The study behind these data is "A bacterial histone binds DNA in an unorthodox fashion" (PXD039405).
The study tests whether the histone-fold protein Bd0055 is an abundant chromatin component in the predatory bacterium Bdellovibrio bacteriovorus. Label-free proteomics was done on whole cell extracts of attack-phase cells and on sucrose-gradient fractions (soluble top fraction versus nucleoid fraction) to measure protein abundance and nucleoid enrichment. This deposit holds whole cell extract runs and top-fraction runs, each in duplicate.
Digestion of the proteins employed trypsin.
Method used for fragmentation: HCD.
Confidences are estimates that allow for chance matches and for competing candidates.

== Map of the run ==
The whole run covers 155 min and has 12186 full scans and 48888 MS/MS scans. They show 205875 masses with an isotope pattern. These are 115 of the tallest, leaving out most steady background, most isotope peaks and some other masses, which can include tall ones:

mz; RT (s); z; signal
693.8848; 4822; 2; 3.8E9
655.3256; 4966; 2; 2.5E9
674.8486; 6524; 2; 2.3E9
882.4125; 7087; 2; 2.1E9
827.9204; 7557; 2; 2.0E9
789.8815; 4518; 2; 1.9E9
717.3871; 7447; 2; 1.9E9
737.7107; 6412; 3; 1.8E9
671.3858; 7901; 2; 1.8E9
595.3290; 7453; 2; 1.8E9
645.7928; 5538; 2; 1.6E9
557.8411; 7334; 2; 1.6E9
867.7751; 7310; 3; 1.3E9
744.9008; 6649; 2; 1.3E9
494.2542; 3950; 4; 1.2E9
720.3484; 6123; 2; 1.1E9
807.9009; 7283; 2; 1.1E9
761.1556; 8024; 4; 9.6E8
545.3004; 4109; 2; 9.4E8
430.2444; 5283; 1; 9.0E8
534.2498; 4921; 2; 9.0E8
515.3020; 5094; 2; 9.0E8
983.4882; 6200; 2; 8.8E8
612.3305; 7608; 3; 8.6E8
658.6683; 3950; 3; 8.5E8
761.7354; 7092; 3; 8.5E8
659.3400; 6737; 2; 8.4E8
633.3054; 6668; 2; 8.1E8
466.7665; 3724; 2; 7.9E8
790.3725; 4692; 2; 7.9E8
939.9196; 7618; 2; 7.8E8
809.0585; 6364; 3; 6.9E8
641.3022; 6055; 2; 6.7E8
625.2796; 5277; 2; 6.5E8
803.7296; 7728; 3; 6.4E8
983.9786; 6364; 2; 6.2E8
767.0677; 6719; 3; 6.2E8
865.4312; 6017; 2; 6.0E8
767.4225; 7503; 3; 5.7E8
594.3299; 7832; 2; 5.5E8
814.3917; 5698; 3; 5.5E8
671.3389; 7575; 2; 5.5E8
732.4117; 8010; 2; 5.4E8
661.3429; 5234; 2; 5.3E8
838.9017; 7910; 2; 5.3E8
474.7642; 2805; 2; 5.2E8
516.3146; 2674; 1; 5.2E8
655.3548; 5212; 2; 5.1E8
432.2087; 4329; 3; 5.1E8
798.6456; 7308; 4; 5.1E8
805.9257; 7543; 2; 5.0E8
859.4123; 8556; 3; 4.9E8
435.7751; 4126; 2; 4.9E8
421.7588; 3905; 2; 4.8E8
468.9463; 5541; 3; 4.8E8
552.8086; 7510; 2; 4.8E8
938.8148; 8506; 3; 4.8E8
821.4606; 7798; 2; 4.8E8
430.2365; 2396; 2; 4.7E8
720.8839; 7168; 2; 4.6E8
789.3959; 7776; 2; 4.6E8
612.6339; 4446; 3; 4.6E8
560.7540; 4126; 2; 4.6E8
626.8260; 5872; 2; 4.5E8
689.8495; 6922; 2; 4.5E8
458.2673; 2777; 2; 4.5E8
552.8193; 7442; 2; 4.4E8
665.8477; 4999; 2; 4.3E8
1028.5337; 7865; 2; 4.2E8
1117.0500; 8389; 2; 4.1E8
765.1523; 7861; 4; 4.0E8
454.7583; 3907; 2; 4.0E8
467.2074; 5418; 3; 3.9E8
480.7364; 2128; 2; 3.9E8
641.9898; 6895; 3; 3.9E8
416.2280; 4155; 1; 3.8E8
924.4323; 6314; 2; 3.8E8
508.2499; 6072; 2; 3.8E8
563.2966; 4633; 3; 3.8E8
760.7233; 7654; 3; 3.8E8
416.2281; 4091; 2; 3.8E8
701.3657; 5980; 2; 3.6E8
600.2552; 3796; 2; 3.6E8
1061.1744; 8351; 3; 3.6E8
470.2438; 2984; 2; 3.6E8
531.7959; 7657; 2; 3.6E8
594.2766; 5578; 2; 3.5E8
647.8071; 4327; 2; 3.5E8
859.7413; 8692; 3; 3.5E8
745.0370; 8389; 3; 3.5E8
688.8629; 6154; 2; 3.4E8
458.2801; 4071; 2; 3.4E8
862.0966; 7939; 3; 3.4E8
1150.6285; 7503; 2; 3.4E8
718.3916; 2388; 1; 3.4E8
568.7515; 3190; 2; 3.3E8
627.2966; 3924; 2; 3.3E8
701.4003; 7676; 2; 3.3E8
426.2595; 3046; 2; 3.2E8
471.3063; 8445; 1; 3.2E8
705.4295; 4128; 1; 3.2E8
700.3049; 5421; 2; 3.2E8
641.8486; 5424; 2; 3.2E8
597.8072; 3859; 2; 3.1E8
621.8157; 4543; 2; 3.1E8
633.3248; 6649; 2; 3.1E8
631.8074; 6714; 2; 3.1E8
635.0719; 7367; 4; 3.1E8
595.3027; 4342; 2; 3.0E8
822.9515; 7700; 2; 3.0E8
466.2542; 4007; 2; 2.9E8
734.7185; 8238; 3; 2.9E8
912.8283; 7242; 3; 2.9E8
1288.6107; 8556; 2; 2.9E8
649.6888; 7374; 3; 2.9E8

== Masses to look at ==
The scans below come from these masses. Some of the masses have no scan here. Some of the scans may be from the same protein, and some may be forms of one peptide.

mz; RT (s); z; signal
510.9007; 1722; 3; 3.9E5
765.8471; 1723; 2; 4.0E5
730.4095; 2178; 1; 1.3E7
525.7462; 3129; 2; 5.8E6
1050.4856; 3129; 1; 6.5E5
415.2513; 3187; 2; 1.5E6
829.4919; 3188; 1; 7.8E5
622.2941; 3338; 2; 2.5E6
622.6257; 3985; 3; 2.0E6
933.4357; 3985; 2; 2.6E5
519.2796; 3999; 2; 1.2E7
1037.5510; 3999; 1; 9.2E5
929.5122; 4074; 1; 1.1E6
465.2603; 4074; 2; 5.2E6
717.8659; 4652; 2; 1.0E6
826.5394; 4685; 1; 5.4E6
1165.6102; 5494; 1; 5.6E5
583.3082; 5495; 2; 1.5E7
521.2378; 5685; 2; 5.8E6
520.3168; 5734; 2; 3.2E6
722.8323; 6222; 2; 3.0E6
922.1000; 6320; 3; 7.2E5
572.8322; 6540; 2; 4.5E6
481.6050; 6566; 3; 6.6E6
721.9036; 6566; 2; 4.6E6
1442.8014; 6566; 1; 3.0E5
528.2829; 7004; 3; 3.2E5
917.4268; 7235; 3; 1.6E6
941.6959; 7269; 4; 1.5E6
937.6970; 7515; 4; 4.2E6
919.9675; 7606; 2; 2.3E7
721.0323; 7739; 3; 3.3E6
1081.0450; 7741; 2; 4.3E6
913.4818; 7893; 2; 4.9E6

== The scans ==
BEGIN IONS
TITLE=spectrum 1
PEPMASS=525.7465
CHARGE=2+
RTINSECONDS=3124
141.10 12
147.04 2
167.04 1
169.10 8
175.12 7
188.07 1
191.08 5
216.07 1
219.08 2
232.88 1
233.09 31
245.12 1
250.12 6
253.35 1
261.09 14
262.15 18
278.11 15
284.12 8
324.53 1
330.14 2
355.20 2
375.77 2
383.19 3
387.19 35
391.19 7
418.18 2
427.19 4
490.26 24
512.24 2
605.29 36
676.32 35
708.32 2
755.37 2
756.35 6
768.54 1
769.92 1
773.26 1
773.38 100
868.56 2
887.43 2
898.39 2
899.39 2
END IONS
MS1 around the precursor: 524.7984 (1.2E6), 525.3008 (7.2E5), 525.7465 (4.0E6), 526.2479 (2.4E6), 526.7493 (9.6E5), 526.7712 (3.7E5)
Candidate: YNPADVESR - confident, 99%
Protein: Valine--tRNA ligase (valS, Q6MQK8)
Explained peaks: [(773.38, "y(7)"), (605.29, "y(5)"), (676.32, "y(6)"), (387.19, "y(7)++"), (490.26, "y(4)"), (262.15, "y(2)"), (278.11, "b(2)"), (261.09, "b(2)-NH3"), (141.10, "internal PA-CO"), (284.12, "internal PAD"), (169.10, "internal PA"), (175.12, "y(1)"), (391.19, "y(3)"), (250.12, "a(2)"), (756.35, "y(7)-NH3"), (383.19, "internal PADV"), (755.37, "y(7)-H2O"), (245.12, "y(2)-NH3")]

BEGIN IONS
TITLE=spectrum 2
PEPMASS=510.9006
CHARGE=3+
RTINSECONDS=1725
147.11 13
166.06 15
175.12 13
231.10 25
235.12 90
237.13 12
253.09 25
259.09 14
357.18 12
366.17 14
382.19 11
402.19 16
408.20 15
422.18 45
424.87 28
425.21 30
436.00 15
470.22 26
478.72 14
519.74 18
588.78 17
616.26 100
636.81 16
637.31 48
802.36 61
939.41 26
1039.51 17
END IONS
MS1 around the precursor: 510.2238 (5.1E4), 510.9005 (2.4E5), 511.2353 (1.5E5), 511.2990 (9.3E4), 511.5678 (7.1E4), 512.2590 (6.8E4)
Candidate: EEPHVHSVGHC(cam)SR - confident, 99%
Protein: Valine--tRNA ligase (valS, Q6MQK8)
Explained peaks: [(616.26, "y(5)"), (235.12, "internal PH"), (802.36, "y(7)"), (422.18, "y(3)"), (425.21, "y(11)+++ M+1"), (424.87, "y(11)+++"), (470.22, "y(8)++"), (939.41, "y(8)"), (231.10, "a(2)"), (519.74, "y(9)++"), (636.81, "y(11)++"), (259.09, "b(2)"), (175.12, "y(1)"), (237.13, "internal HV")]

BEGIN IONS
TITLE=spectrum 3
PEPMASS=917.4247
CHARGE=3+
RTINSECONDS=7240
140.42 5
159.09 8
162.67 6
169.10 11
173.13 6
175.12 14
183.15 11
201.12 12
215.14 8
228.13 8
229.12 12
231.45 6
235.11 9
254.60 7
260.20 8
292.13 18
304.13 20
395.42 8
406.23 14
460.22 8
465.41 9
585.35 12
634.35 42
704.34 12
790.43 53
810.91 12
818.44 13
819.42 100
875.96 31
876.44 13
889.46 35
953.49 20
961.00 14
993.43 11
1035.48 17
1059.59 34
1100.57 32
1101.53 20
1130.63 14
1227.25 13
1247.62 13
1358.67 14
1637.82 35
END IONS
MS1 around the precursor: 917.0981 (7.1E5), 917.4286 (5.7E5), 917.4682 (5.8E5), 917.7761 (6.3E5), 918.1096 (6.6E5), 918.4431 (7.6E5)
Candidate: M(ox)NGYNAM(ox)WLPGTDHAGIATQSVVER - fairly confident, 90%
Protein: a variant or close relative of Valine--tRNA ligase (valS, Q6MQK8)
Explained peaks: [(819.42, "y(16)++"), (634.35, "y(12)++"), (889.46, "y(8)"), (1637.82, "y(16)"), (1059.59, "y(10)"), (875.96, "y(17)++"), (1130.63, "y(11)"), (175.12, "y(1)"), (818.44, "y(7)"), (229.12, "internal VE"), (201.12, "internal VE-CO"), (810.91, "y(16)-NH3++"), (159.09, "immonium W")]

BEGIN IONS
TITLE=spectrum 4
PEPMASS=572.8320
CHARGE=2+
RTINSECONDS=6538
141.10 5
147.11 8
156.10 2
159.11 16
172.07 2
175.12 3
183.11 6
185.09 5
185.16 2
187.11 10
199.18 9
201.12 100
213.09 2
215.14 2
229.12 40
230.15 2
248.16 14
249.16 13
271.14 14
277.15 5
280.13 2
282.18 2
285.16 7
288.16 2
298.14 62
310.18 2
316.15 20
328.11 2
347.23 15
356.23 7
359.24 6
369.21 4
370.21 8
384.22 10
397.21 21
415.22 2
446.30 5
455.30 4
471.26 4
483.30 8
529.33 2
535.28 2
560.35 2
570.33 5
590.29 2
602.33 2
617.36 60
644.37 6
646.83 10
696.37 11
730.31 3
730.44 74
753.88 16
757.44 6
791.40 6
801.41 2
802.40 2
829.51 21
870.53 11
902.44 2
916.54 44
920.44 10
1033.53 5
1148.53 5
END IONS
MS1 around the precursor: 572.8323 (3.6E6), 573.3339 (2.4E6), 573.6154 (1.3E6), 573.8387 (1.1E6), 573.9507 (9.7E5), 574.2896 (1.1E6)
Candidate: DLSVIGNVVTK - confident, 99%
Protein: Organic solvent tolerance-like N-terminal domain-containing protein (Bd0840, Q6MPL1)
Explained peaks: [(201.12, "a(2)"), (730.44, "y(7)"), (298.14, "b(3)-H2O"), (617.36, "y(6)"), (916.54, "y(9)"), (229.12, "b(2)"), (829.51, "y(8)"), (397.21, "b(4)-H2O"), (316.15, "b(3)"), (159.11, "internal SV-CO"), (347.23, "y(3)"), (248.16, "y(2)"), (271.14, "internal GNV"), (187.11, "internal SV"), (384.22, "internal VIGN"), (370.21, "internal GNVV"), (147.11, "y(1)"), (285.16, "internal IGN"), (446.30, "y(4)"), (415.22, "b(4)"), (172.07, "internal GN"), (230.15, "y(2)-H2O"), (288.16, "a(3)")]

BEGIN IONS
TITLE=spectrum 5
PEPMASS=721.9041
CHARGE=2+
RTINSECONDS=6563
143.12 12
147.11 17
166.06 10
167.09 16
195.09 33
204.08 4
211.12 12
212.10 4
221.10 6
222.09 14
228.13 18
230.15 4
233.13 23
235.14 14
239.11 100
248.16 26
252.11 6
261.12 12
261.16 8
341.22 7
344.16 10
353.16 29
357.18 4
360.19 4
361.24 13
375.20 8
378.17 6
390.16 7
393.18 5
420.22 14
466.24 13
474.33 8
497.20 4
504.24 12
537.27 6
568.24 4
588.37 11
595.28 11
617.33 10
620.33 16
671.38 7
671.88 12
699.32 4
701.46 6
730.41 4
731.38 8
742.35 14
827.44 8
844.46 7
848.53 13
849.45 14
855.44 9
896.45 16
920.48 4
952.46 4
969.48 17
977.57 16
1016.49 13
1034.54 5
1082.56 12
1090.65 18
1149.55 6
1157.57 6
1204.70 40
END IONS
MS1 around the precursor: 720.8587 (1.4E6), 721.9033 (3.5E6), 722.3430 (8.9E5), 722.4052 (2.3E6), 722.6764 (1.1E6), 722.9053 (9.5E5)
Candidate: THNLEFINILTK - confident, 99%
Protein: Valine--tRNA ligase (valS, Q6MQK8)
Explained peaks: [(239.11, "b(2)"), (1204.70, "y(10)"), (353.16, "b(3)"), (248.16, "y(2)"), (1090.65, "y(9)"), (228.13, "internal NL"), (969.48, "b(8)"), (147.11, "y(1)"), (977.57, "y(8)"), (742.35, "b(6)"), (361.24, "y(3)"), (466.24, "b(4)"), (848.53, "y(7)"), (504.24, "internal NLEF"), (671.88, "y(11)++ M+1"), (1082.56, "b(9)"), (211.12, "a(2)"), (588.37, "y(5)"), (595.28, "b(5)"), (855.44, "b(7)"), (474.33, "y(4)"), (827.44, "a(7)"), (375.20, "internal FIN"), (671.38, "y(11)++"), (341.22, "internal INI"), (221.10, "b(2)-H2O"), (252.11, "internal HN"), (701.46, "y(6)"), (357.18, "internal NLE"), (952.46, "b(8)-NH3"), (230.15, "y(2)-H2O")]

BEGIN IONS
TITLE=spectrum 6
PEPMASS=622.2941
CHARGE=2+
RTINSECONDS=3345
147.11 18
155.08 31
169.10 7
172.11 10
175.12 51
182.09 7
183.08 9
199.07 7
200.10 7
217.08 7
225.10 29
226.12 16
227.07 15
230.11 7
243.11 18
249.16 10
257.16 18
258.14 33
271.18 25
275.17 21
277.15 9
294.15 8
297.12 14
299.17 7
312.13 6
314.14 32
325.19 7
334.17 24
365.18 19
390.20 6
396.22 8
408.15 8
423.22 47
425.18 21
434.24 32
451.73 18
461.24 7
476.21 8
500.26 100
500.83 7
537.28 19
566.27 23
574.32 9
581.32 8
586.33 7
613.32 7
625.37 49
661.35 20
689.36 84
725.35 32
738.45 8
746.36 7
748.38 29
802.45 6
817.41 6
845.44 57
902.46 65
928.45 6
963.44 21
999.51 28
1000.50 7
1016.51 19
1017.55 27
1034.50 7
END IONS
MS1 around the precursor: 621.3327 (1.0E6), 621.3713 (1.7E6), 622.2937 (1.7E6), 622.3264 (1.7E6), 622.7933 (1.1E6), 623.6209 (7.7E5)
Candidate: EDPGPSSLADQK - confident, 99%
Protein: Organic solvent tolerance-like N-terminal domain-containing protein (Bd0840, Q6MPL1)
Explained peaks: [(500.26, "y(10)++"), (902.46, "y(9)"), (845.44, "y(8)"), (423.22, "y(8)++"), (258.14, "y(2)-NH3"), (748.38, "y(7)"), (999.51, "y(10)"), (275.17, "y(2)"), (661.35, "y(6)"), (451.73, "y(9)++"), (257.16, "y(2)-H2O"), (147.11, "y(1)"), (227.07, "b(2)-H2O"), (574.32, "y(5)"), (217.08, "a(2)"), (461.24, "y(4)"), (390.20, "y(3)")]

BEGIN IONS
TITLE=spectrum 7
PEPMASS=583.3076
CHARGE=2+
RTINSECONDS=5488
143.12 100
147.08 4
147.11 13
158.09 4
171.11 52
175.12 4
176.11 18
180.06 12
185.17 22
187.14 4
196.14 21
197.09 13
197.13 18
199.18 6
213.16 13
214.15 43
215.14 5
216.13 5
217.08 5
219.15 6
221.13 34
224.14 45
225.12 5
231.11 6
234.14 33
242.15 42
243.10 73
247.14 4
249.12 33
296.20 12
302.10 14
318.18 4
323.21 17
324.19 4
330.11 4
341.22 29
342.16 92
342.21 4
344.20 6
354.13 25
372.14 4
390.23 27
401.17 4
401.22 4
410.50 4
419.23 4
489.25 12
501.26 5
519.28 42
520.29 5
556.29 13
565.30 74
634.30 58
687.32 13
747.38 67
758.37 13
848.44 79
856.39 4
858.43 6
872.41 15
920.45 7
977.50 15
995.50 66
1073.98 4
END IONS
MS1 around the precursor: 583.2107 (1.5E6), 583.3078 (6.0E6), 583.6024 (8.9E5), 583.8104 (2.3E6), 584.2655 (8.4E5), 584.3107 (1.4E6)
Candidate: AVFTLDEGVSK - confident, 99%
Protein: Valine--tRNA ligase (valS, Q6MQK8)
Explained peaks: [(143.12, "a(2)"), (848.44, "y(8)"), (747.38, "y(7)"), (995.50, "y(9)"), (634.30, "y(6)"), (171.11, "b(2)"), (519.28, "y(5)"), (221.13, "internal FT-CO"), (234.14, "y(2)"), (249.12, "internal FT"), (390.23, "y(4)"), (197.13, "internal TL-H2O"), (977.50, "y(9)-H2O"), (302.10, "internal DEG"), (758.37, "b(7)-H2O"), (147.11, "y(1)"), (489.25, "y(9)-H2O++"), (219.15, "internal VF-CO"), (231.11, "internal FT-H2O"), (501.26, "y(5)-H2O"), (216.13, "y(2)-H2O"), (215.14, "internal TL"), (419.23, "b(4)"), (187.14, "internal TL-CO"), (401.17, "internal DEGV"), (401.22, "b(4)-H2O"), (318.18, "b(3)"), (247.14, "internal VF")]

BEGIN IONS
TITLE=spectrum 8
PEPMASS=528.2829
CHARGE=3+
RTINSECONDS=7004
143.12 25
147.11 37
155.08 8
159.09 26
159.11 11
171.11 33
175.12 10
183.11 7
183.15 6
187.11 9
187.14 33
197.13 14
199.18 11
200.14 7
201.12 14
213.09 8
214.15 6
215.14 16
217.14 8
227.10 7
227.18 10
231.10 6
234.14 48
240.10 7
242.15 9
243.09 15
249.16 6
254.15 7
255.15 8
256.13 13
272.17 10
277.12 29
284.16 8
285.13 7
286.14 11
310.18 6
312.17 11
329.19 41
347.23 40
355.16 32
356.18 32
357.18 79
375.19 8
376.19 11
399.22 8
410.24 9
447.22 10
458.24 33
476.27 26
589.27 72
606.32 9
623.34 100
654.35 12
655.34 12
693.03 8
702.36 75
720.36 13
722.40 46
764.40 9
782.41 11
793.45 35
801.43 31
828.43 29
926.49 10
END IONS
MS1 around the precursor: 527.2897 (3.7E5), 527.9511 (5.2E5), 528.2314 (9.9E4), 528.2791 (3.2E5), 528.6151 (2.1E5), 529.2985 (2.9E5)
Candidate: QIVSPEQVLMEGPR - confident, 99%
Protein: Organic solvent tolerance-like N-terminal domain-containing protein (Bd0840, Q6MPL1)
Explained peaks: [(357.18, "internal EQV"), (702.36, "y(6)"), (589.27, "y(5)"), (329.19, "y(3)"), (458.24, "y(4)"), (355.16, "internal PEQ"), (801.43, "y(7)"), (654.35, "b(6)"), (782.41, "b(7)"), (312.17, "y(3)-NH3"), (286.14, "y(5)-H2O++"), (175.12, "y(1)"), (272.17, "y(2)"), (242.15, "b(2)"), (410.24, "b(4)-H2O"), (764.40, "b(7)-H2O"), (255.15, "y(2)-NH3"), (284.16, "internal VSP"), (214.15, "a(2)")]

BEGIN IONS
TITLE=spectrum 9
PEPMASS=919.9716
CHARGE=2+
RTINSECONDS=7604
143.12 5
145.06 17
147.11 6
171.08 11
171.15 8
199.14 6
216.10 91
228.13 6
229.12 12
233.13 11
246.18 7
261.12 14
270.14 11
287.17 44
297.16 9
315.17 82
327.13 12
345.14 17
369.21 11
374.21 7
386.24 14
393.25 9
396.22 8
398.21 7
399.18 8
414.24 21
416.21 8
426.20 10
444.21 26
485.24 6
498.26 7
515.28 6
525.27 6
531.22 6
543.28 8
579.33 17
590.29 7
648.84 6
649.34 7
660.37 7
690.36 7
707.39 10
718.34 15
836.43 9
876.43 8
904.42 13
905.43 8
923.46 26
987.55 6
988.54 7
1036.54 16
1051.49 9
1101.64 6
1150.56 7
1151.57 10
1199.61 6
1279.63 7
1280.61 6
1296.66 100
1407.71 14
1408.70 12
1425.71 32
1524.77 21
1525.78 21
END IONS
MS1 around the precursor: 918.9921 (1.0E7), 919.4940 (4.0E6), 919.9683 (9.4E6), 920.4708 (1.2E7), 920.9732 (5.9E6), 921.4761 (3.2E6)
Candidate: SGAVVEPYLSEQWFVK - confident, 99%
Protein: Valine--tRNA ligase (valS, Q6MQK8)
Explained peaks: [(1296.66, "y(10)"), (216.10, "b(3)"), (315.17, "b(4)"), (287.17, "a(4)"), (1425.71, "y(11)"), (923.46, "y(7)"), (1525.78, "y(12) M+1"), (414.24, "b(5)"), (1524.77, "y(12)"), (345.14, "internal SEQ"), (579.33, "y(4)"), (145.06, "b(2)"), (1036.54, "y(8)"), (718.34, "internal PYLSEQ"), (386.24, "a(5)"), (261.12, "internal PY"), (229.12, "internal VE"), (327.13, "internal SEQ-H2O"), (233.13, "internal PY-CO"), (707.39, "y(5)"), (836.43, "y(6)"), (297.16, "b(4)-H2O"), (393.25, "y(3)"), (171.15, "internal VV-CO"), (543.28, "b(6)"), (396.22, "b(5)-H2O"), (1279.63, "y(10)-NH3"), (374.21, "internal PYL"), (690.36, "y(5)-NH3"), (246.18, "y(2)"), (649.34, "y(10)++ M+1"), (590.29, "internal PYLSE"), (525.27, "b(6)-H2O"), (531.22, "internal SEQW"), (199.14, "internal VV"), (1199.61, "y(9)"), (515.28, "a(6)"), (648.84, "y(10)++"), (147.11, "y(1)"), (228.13, "internal GAV")]

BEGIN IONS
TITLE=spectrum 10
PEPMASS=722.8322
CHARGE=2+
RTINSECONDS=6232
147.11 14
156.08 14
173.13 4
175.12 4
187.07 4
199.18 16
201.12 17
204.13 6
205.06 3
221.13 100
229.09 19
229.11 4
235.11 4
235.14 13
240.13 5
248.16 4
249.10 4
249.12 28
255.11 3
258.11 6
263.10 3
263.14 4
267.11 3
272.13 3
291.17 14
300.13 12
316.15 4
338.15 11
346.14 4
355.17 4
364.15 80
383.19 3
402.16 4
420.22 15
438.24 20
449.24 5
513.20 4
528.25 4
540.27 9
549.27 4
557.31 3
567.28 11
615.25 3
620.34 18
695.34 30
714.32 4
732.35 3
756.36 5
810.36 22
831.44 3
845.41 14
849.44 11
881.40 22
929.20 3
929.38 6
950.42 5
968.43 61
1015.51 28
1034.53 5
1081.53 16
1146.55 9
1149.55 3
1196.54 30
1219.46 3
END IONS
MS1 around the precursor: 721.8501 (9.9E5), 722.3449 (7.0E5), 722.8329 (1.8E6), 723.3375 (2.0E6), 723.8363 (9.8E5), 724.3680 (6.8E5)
Candidate: TFDISADGAEFSGK - confident, 99%
Protein: Organic solvent tolerance-like N-terminal domain-containing protein (Bd0840, Q6MPL1)
Explained peaks: [(221.13, "a(2)"), (364.15, "b(3)"), (968.43, "y(10)"), (695.34, "y(7)"), (1196.54, "y(12)"), (249.12, "b(2)"), (881.40, "y(9)"), (810.36, "y(8)"), (438.24, "y(4)"), (201.12, "internal IS"), (1081.53, "y(11)"), (420.22, "y(4)-H2O"), (147.11, "y(1)"), (291.17, "y(3)"), (567.28, "y(5)"), (204.13, "y(2)"), (258.11, "internal GAE"), (950.42, "y(10)-H2O"), (346.14, "b(3)-H2O"), (714.32, "precursor-NH3++"), (173.13, "internal IS-CO"), (549.27, "y(5)-H2O"), (187.07, "internal AD"), (316.15, "internal DIS"), (235.11, "internal FS"), (263.10, "internal FD")]

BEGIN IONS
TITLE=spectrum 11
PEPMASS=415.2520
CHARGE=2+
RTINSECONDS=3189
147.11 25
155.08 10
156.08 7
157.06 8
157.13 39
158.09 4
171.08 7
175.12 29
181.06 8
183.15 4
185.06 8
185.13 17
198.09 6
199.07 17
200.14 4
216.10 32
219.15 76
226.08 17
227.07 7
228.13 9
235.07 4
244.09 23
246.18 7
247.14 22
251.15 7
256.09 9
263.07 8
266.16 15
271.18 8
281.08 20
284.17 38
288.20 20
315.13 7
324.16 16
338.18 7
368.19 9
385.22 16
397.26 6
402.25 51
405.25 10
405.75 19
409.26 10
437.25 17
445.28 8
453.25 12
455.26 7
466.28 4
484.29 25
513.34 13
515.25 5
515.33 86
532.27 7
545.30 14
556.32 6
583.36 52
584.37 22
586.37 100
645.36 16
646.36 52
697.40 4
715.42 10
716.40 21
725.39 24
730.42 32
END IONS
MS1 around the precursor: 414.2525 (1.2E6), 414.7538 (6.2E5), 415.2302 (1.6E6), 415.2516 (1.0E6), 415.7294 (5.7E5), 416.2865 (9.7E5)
Candidate: VFVSLHK - confident, 99%
Protein: Valine--tRNA ligase (valS, Q6MQK8)
Explained peaks: [(219.15, "a(2)"), (583.36, "y(5)"), (284.17, "y(2)"), (730.42, "y(6)"), (484.29, "y(4)"), (147.11, "y(1)"), (247.14, "b(2)"), (437.25, "internal VSLH"), (266.16, "y(2)-H2O"), (338.18, "internal SLH"), (466.28, "y(4)-H2O")]
Probably mixed in: NEALNIR (2+), giving y(1) 175.12, b(2) 244.09, y(2) 288.20, b(3) 315.13, y(3) 402.25, y(4) 515.33, y(5) 586.37

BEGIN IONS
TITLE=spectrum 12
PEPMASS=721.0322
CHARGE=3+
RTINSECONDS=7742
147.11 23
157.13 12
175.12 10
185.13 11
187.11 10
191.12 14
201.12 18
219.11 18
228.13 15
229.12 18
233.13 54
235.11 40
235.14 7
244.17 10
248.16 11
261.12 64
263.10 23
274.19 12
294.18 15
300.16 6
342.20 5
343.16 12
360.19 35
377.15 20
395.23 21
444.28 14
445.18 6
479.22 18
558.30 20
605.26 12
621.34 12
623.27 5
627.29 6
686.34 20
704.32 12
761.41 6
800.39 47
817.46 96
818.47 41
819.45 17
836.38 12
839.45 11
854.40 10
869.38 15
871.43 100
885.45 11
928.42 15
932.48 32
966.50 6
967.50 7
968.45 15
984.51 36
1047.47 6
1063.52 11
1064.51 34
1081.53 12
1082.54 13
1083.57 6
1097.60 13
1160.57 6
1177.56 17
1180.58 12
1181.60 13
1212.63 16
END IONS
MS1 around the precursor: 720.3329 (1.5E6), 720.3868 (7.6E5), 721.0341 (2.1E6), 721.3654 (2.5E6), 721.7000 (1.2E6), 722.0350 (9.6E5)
Candidate: FATSESVNLDLLANQYTFK - confident, 99%
Protein: Organic solvent tolerance-like N-terminal domain-containing protein (Bd0840, Q6MPL1)
Explained peaks: [(871.43, "y(7)"), (800.39, "y(6)"), (984.51, "y(8)"), (1064.51, "b(10)"), (147.11, "y(1)"), (395.23, "y(3)"), (686.34, "y(5)"), (558.30, "y(4)"), (219.11, "b(2)"), (1177.56, "b(11)"), (1212.63, "y(10)"), (294.18, "y(2)"), (191.12, "a(2)"), (1097.60, "y(9)"), (605.26, "b(6)-H2O"), (704.32, "b(7)-H2O"), (836.38, "b(8)"), (343.16, "internal NLD"), (854.40, "y(7)-NH3"), (967.50, "y(8)-NH3"), (966.50, "y(8)-H2O"), (1047.47, "b(10)-NH3"), (1160.57, "b(11)-NH3"), (761.41, "y(13)-NH3++"), (623.27, "b(6)"), (342.20, "internal LDL")]

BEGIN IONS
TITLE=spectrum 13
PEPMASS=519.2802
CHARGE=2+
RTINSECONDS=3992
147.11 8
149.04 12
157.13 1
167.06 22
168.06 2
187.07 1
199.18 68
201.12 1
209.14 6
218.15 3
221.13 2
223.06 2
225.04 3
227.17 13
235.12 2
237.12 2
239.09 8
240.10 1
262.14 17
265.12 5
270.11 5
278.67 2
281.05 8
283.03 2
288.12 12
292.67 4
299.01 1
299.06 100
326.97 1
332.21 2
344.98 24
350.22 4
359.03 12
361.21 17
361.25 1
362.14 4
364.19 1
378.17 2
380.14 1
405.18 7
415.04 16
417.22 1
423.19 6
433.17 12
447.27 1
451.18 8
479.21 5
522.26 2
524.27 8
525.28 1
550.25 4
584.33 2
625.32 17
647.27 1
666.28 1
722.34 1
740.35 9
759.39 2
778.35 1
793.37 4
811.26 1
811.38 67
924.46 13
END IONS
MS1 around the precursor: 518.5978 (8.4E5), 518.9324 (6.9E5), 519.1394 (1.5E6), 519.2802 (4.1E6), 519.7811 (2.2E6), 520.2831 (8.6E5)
Candidate: IIADTYVDK - confident, 99%
Protein: Valine--tRNA ligase (valS, Q6MQK8)
Explained peaks: [(199.18, "a(2)"), (811.38, "y(7)"), (361.21, "y(3)"), (262.14, "y(2)"), (625.32, "y(5)"), (924.46, "y(8)"), (227.17, "b(2)"), (288.12, "internal ADT"), (740.35, "y(6)"), (524.27, "y(4)"), (147.11, "y(1)"), (451.18, "internal ADTY"), (265.12, "internal TY"), (479.21, "internal DTYV"), (270.11, "internal ADT-H2O"), (362.14, "internal DTY-H2O"), (793.37, "y(7)-H2O"), (378.17, "internal YVD"), (237.12, "internal TY-CO"), (364.19, "internal TYV"), (380.14, "internal DTY"), (187.07, "internal AD")]
Probably mixed in: HVIPHFTIM(ox)DEAK (3+), giving y(2) 218.15, b(3) 350.22, b(4) 447.27, b(5) 584.33, y(6) 722.34

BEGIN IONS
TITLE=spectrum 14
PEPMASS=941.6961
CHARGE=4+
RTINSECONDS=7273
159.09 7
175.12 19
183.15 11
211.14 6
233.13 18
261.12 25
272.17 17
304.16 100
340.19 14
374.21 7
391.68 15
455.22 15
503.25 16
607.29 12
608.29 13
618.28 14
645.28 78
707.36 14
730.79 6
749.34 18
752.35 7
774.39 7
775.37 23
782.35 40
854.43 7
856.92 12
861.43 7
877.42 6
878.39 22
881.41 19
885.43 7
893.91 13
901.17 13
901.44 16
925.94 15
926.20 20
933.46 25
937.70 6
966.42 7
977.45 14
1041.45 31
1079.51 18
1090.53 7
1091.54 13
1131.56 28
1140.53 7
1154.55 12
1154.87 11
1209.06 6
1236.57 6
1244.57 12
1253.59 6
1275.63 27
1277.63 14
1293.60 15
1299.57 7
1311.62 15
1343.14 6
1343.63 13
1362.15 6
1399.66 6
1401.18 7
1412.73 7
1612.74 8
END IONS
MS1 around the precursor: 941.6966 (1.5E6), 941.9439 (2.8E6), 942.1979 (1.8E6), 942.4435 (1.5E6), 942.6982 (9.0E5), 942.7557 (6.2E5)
Candidate: YPLEDGSGFLVVATTRPETM(ox)LGDSAVC(cam)VHPEDER - fairly confident, 90%
Protein: Valine--tRNA ligase (valS, Q6MQK8)
Explained peaks: [(304.16, "y(2)"), (645.28, "y(5)"), (782.35, "y(6)"), (1041.45, "y(8)"), (933.46, "y(25)+++"), (261.12, "b(2)"), (881.41, "y(7)"), (175.12, "y(1)"), (1079.51, "b(10)"), (233.13, "a(2)"), (503.25, "b(4)"), (391.68, "y(6)++"), (455.22, "internal PLED"), (1293.60, "y(23)++"), (618.28, "b(5)"), (1277.63, "b(12)"), (340.19, "internal PLE"), (1343.63, "y(24)++ M+1"), (183.15, "internal PL-CO"), (966.42, "b(9)"), (374.21, "b(3)"), (1343.14, "y(24)++"), (1362.15, "b(26)++"), (211.14, "internal PL"), (1399.66, "y(25)++")]

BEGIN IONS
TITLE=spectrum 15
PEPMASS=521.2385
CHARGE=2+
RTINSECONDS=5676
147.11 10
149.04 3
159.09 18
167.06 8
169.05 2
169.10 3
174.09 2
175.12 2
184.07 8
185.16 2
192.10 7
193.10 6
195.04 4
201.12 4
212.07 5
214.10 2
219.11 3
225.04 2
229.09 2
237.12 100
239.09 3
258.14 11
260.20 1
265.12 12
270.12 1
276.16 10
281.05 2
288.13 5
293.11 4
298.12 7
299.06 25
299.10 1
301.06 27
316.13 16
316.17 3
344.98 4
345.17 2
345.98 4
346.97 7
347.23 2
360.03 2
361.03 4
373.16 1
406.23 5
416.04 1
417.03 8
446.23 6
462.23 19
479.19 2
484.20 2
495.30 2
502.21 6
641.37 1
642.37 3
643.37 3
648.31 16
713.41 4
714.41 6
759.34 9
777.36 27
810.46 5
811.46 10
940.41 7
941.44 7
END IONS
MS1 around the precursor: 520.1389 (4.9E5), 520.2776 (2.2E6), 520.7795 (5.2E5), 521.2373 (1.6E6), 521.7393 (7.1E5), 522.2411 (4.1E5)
Candidate: TYEWWEK - confident, 99%
Protein: Valine--tRNA ligase (valS, Q6MQK8)
Explained peaks: [(237.12, "a(2)"), (777.36, "y(5)"), (462.23, "y(3)"), (159.09, "immonium W"), (648.31, "y(4)"), (316.13, "internal EW"), (265.12, "b(2)"), (258.14, "y(2)-H2O"), (276.16, "y(2)"), (147.11, "y(1)"), (759.34, "y(5)-H2O"), (298.12, "internal EW-H2O"), (502.21, "internal EWW"), (288.13, "internal EW-CO"), (293.11, "internal YE"), (484.20, "internal EWW-H2O"), (479.19, "internal YEW")]

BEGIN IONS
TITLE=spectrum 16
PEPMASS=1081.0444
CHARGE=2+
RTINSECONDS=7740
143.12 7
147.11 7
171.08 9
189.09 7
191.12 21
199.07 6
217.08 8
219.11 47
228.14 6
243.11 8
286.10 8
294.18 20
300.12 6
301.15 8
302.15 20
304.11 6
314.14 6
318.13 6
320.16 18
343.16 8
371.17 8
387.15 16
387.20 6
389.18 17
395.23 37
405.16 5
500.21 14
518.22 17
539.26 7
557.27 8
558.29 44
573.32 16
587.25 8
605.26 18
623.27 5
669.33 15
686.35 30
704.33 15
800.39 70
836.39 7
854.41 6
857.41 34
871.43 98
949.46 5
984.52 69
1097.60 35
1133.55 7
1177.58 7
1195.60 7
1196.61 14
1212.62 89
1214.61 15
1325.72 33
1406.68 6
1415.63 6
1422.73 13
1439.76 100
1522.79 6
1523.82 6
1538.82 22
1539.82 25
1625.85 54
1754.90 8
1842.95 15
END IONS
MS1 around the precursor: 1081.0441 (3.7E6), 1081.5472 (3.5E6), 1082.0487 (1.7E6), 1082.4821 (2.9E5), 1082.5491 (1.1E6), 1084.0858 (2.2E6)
Same neutral mass as scan 12, in a different charge state and at about the same time. Recurring here: that scan's y(3), y(4), y(5), y(6), y(7), y(8), y(9) and y(10).
Candidate: FATSESVNLDLLANQYTFK - confident, 99%
Protein: Organic solvent tolerance-like N-terminal domain-containing protein (Bd0840, Q6MPL1)
Explained peaks: [(1439.76, "y(12)"), (871.43, "y(7)"), (1212.62, "y(10)"), (800.39, "y(6)"), (984.52, "y(8)"), (1625.85, "y(14)"), (219.11, "b(2)"), (558.29, "y(4)"), (395.23, "y(3)"), (1097.60, "y(9)"), (1325.72, "y(11)"), (686.35, "y(5)"), (1539.82, "y(13) M+1"), (1538.82, "y(13)"), (191.12, "a(2)"), (294.18, "y(2)"), (302.15, "b(3)-H2O"), (605.26, "b(6)-H2O"), (320.16, "b(3)"), (389.18, "b(4)-H2O"), (518.22, "b(5)-H2O"), (704.33, "b(7)-H2O"), (669.33, "y(5)-NH3"), (1422.73, "y(12)-NH3"), (171.08, "internal TS-H2O"), (343.16, "internal NLD"), (1754.90, "y(15)"), (217.08, "internal SE"), (243.11, "internal NQ"), (301.15, "internal SVN"), (286.10, "internal SES-H2O"), (147.11, "y(1)"), (836.39, "b(8)"), (1195.60, "y(10)-NH3"), (1177.58, "b(11)"), (189.09, "internal TS"), (199.07, "internal SE-H2O"), (314.14, "internal ANQ"), (304.11, "internal SES"), (300.12, "internal TSE-H2O"), (318.13, "internal TSE"), (854.41, "y(7)-NH3"), (228.14, "internal NL"), (623.27, "b(6)"), (949.46, "b(9)"), (405.16, "internal TSES")]

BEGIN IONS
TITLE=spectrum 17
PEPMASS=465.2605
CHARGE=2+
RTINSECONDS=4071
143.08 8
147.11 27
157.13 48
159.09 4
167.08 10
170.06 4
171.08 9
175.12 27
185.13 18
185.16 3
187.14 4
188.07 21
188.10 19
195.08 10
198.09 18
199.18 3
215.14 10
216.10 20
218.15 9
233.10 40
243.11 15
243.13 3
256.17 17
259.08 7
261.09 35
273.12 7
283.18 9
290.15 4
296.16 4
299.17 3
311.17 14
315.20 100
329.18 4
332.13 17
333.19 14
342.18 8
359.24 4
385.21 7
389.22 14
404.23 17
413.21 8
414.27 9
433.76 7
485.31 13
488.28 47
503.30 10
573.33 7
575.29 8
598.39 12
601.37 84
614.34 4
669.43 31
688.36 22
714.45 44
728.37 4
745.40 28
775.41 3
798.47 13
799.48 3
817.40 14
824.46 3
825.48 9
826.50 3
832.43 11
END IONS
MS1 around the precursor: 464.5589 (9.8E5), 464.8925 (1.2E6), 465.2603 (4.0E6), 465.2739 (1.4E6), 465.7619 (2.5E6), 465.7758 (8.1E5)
Candidate: MEALAVPAK - confident, 99%
Protein: Valine--tRNA ligase (valS, Q6MQK8)
Explained peaks: [(315.20, "y(3)"), (233.10, "a(2)"), (261.09, "b(2)"), (669.43, "y(7)"), (147.11, "y(1)"), (332.13, "b(3)"), (256.17, "internal ALA"), (485.31, "y(5)"), (798.47, "y(8)"), (598.39, "y(6)"), (414.27, "y(4)"), (218.15, "y(2)"), (385.21, "internal EALA")]
Probably mixed in: NTIIVVDR (2+), giving y(1) 175.12, b(2) 216.10, y(2) 290.15, b(3) 329.18, y(3) 389.22, y(4) 488.28, y(5) 601.37, y(6) 714.45

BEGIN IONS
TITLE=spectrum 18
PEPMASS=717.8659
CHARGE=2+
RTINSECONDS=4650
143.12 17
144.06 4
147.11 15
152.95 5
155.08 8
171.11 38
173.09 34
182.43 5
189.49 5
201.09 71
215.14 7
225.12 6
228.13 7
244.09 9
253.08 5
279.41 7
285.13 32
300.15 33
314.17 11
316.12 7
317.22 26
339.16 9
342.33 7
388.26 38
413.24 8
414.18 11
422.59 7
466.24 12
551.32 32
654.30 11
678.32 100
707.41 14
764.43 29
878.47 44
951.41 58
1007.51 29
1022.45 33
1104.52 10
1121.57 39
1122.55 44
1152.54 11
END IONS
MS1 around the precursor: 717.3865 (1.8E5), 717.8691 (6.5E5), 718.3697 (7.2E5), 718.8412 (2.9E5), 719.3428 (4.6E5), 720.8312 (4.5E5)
Candidate: AEINENGGVYAGLK - confident, 99%
Protein: Valine--tRNA ligase (valS, Q6MQK8)
Explained peaks: [(201.09, "b(2)"), (878.47, "y(9)"), (1121.57, "y(11)"), (388.26, "y(4)"), (173.09, "a(2)"), (551.32, "y(5)"), (1007.51, "y(10)"), (764.43, "y(8)"), (317.22, "y(3)"), (147.11, "y(1)"), (707.41, "y(7)"), (314.17, "b(3)"), (1104.52, "y(11)-NH3"), (244.09, "internal NE"), (228.13, "internal IN")]
Probably mixed in: AVELAGTDPDYAGR (2+), giving b(2) 171.11, b(3) 300.15, b(4) 413.24, y(4) 466.24, y(6) 678.32, y(9) 951.41, y(10) 1022.45

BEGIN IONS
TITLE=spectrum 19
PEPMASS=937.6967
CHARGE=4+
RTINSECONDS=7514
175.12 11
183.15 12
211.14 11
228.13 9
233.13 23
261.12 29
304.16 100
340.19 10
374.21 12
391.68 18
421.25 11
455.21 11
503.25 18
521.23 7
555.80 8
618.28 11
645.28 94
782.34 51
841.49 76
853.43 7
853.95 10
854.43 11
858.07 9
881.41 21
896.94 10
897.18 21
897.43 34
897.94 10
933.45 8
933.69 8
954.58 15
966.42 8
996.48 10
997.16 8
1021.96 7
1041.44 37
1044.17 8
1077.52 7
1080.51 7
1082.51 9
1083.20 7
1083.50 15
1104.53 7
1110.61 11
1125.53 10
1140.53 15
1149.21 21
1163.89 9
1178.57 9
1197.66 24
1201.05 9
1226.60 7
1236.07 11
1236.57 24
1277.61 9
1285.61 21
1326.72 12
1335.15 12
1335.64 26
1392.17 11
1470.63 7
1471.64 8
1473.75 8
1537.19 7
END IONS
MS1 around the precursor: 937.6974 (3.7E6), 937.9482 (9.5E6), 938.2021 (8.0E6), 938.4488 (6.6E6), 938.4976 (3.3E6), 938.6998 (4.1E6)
Compared with scan 14, the neutral mass is about 16.00 Da lighter. Shared peaks include that scan's b(9), y(1), y(2), y(5), y(6), y(6)++, y(7) and y(8). Shifted by that mass, divided by the ion's charge: scan 14's y(23)++ to 1285.61, y(24)++ to 1335.15.
Candidate: YPLEDGSGFLVVATTRPETMLGDSAVC(cam)VHPEDER - fairly confident, 90%
Protein: Valine--tRNA ligase (valS, Q6MQK8)
Explained peaks: [(304.16, "y(2)"), (645.28, "y(5)"), (782.34, "y(6)"), (1041.44, "y(8)"), (897.43, "y(33)++++ M+2"), (261.12, "b(2)"), (1335.64, "y(24)++ M+1"), (1236.57, "y(22)++ M+1"), (233.13, "a(2)"), (881.41, "y(7)"), (897.18, "y(33)++++ M+1"), (1285.61, "y(23)++"), (391.68, "y(6)++"), (503.25, "b(4)"), (374.21, "b(3)"), (183.15, "internal PL-CO"), (1335.15, "y(24)++"), (455.21, "internal PLED"), (1236.07, "y(22)++"), (618.28, "b(5)"), (175.12, "y(1)"), (211.14, "internal PL"), (896.94, "y(33)++++"), (853.95, "b(16)++"), (1125.53, "y(31)+++"), (340.19, "internal PLE"), (1178.57, "b(11)"), (1082.51, "y(30)+++"), (933.69, "precursor-NH3++++ M+1"), (933.45, "precursor-NH3++++"), (966.42, "b(9)"), (1044.17, "y(29)+++"), (1470.63, "y(13)"), (521.23, "y(8)++")]

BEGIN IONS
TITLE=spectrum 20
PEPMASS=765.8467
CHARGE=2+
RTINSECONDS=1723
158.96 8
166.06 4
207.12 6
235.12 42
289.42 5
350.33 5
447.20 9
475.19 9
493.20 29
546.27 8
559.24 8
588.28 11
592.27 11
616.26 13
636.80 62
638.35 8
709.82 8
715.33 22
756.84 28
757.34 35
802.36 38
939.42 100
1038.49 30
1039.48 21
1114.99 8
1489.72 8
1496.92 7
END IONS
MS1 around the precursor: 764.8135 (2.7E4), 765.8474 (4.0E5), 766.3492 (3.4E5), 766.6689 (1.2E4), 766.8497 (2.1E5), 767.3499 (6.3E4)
The same neutral mass as scan 2, at another charge and at about the same time. Recurring here: scan 2's y(5), y(7), y(8) and y(11)++.
Candidate: EEPHVHSVGHC(cam)SR - confident, 99%
Protein: Valine--tRNA ligase (valS, Q6MQK8)
Explained peaks: [(939.42, "y(8)"), (636.80, "y(11)++"), (235.12, "internal PH"), (802.36, "y(7)"), (757.34, "precursor-NH3++"), (1038.49, "y(9)"), (493.20, "b(4)"), (756.84, "precursor-H2O++"), (715.33, "y(6)"), (616.26, "y(5)"), (588.28, "y(10)++"), (592.27, "b(5)"), (475.19, "b(4)-H2O"), (559.24, "y(4)"), (207.12, "internal PH-CO")]

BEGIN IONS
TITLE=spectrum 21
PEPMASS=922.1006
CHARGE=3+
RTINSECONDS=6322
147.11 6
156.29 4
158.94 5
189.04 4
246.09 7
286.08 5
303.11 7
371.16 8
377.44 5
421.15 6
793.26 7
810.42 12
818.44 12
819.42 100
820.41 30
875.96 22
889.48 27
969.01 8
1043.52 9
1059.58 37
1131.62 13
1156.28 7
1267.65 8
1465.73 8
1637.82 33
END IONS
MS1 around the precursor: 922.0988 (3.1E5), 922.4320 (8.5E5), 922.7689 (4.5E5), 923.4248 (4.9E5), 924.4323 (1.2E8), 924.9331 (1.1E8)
Candidate: MNGYNTM(ox)WLPGTDHAGIATQSVVER - fairly confident, 90%
Protein: Valine--tRNA ligase (valS, Q6MQK8)
Explained peaks: [(819.42, "y(16)++"), (1059.58, "y(10)"), (1637.82, "y(16)"), (889.48, "y(8)"), (875.96, "y(17)++"), (810.42, "y(16)-H2O++"), (818.44, "y(7)"), (969.01, "y(18)++"), (371.16, "internal PGTD"), (303.11, "b(3)"), (246.09, "b(2)"), (286.08, "b(3)-NH3")]

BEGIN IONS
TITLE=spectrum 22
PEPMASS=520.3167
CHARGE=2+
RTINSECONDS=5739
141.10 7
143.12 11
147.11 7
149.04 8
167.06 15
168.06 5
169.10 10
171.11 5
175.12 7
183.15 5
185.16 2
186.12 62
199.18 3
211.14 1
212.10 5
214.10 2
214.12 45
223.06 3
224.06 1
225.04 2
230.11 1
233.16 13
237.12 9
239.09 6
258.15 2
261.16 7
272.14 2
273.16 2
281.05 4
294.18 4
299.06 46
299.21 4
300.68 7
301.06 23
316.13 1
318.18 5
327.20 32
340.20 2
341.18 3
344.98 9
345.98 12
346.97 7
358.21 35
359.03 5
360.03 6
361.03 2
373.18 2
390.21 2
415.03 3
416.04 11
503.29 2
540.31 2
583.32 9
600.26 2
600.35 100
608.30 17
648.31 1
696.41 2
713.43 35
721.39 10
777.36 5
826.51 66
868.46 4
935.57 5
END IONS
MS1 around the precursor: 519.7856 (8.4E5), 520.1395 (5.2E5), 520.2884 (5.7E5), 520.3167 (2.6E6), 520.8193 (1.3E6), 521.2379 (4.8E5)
Candidate: NVLLPLTNR - confident, 99%
Protein: Valine--tRNA ligase (valS, Q6MQK8)
Explained peaks: [(600.35, "y(5)"), (826.51, "y(7)"), (186.12, "a(2)"), (214.12, "b(2)"), (713.43, "y(6)"), (327.20, "b(3)"), (583.32, "y(5)-NH3"), (175.12, "y(1)"), (300.68, "y(5)++"), (183.15, "internal LP-CO"), (299.21, "a(3)"), (373.18, "y(3)-NH3"), (390.21, "y(3)"), (503.29, "y(4)"), (696.41, "y(6)-NH3"), (272.14, "y(2)-NH3"), (211.14, "internal LP")]

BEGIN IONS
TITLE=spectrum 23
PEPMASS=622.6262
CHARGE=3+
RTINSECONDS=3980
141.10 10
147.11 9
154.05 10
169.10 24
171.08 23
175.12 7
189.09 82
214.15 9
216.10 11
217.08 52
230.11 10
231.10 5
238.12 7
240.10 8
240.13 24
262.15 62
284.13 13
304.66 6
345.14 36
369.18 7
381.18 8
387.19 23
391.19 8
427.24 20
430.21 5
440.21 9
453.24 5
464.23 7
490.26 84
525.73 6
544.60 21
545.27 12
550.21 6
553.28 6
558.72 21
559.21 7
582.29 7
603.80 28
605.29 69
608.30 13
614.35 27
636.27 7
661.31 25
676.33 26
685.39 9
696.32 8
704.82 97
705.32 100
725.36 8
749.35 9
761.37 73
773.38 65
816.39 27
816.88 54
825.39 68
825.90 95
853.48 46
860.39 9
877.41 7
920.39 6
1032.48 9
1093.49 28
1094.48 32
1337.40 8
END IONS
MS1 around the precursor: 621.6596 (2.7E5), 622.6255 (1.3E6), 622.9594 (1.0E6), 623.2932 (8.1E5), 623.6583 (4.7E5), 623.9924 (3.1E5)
Relative to scan 1, this peptide measures about 815.38 Da heavier. Shared peaks include that scan's y(1), y(2), y(3), y(4), y(5), y(6), y(7) and y(7)++. Shifted by that mass: that scan's b(2) to 1093.49 (b(9) here).
Candidate: SEQLSDRYNPADVESR - confident, 99%
Protein: Valine--tRNA ligase (valS, Q6MQK8)
Explained peaks: [(705.32, "y(12)++ M+1"), (704.82, "y(12)++"), (825.90, "y(14)++ M+1"), (490.26, "y(4)"), (189.09, "a(2)"), (761.37, "y(13)++"), (605.29, "y(5)"), (825.39, "y(14)++"), (773.38, "y(7)"), (262.15, "y(2)"), (816.88, "y(14)-NH3++"), (217.08, "b(2)"), (345.14, "b(3)"), (603.80, "y(10)++"), (1093.49, "b(9)"), (816.39, "b(7)"), (676.33, "y(6)"), (661.31, "y(11)++"), (169.10, "internal PA"), (387.19, "y(7)++"), (284.13, "internal PAD"), (141.10, "internal PA-CO"), (1032.48, "y(9)-H2O"), (440.21, "b(4)-H2O"), (391.19, "y(3)"), (696.32, "y(12)-NH3++"), (175.12, "y(1)")]

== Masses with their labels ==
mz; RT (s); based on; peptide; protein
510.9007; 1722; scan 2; EEPHVHSVGHC(cam)SR; valS
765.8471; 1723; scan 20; EEPHVHSVGHC(cam)SR; valS
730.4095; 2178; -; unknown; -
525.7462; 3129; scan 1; YNPADVESR; valS
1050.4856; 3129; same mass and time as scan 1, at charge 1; YNPADVESR; valS
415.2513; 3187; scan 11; VFVSLHK; valS
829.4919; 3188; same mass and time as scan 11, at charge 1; VFVSLHK; valS
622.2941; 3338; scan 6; EDPGPSSLADQK; Organic solvent tolerance-like N-terminal domain-containing protein (Q6MPL1)
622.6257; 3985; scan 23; SEQLSDRYNPADVESR; valS
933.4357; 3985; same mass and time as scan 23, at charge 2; SEQLSDRYNPADVESR; valS
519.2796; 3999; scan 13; IIADTYVDK; valS
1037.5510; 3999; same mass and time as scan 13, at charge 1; IIADTYVDK; valS
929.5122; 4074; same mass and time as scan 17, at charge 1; MEALAVPAK; valS
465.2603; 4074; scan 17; MEALAVPAK; valS
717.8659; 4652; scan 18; AEINENGGVYAGLK; valS
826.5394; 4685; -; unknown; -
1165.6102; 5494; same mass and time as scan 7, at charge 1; AVFTLDEGVSK; valS
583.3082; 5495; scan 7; AVFTLDEGVSK; valS
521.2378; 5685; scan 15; TYEWWEK; valS
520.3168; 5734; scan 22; NVLLPLTNR; valS
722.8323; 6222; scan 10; TFDISADGAEFSGK; Organic solvent tolerance-like N-terminal domain-containing protein (Q6MPL1)
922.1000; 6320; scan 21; MNGYNTM(ox)WLPGTDHAGIATQSVVER; valS
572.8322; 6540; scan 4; DLSVIGNVVTK; Organic solvent tolerance-like N-terminal domain-containing protein (Q6MPL1)
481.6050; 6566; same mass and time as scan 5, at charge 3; THNLEFINILTK; valS
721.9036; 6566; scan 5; THNLEFINILTK; valS
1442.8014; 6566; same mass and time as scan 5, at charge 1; THNLEFINILTK; valS
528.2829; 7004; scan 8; QIVSPEQVLMEGPR; Organic solvent tolerance-like N-terminal domain-containing protein (Q6MPL1)
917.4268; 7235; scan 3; M(ox)NGYNAM(ox)WLPGTDHAGIATQSVVER; a variant or close relative of valS
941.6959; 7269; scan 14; YPLEDGSGFLVVATTRPETM(ox)LGDSAVC(cam)VHPEDER; valS
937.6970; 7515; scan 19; YPLEDGSGFLVVATTRPETMLGDSAVC(cam)VHPEDER; valS
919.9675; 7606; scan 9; SGAVVEPYLSEQWFVK; valS
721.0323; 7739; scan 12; FATSESVNLDLLANQYTFK; Organic solvent tolerance-like N-terminal domain-containing protein (Q6MPL1)
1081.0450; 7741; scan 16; FATSESVNLDLLANQYTFK; Organic solvent tolerance-like N-terminal domain-containing protein (Q6MPL1)
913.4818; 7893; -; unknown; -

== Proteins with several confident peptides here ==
- Scans 1, 2, 3, 5, 7, 9, 11, 13, 14, 15, 17, 18, 19, 20, 21, 22 and 23: 15 peptides of Valine--tRNA ligase (valS, Q6MQK8) or of its close relatives.
- Scans 4, 6, 8, 10, 12 and 16: 5 peptides of Organic solvent tolerance-like N-terminal domain-containing protein (Bd0840, Q6MPL1). These scans cover residues 60-71, 135-145, 165-178, 218-231 and 283-301 of its 341 residues.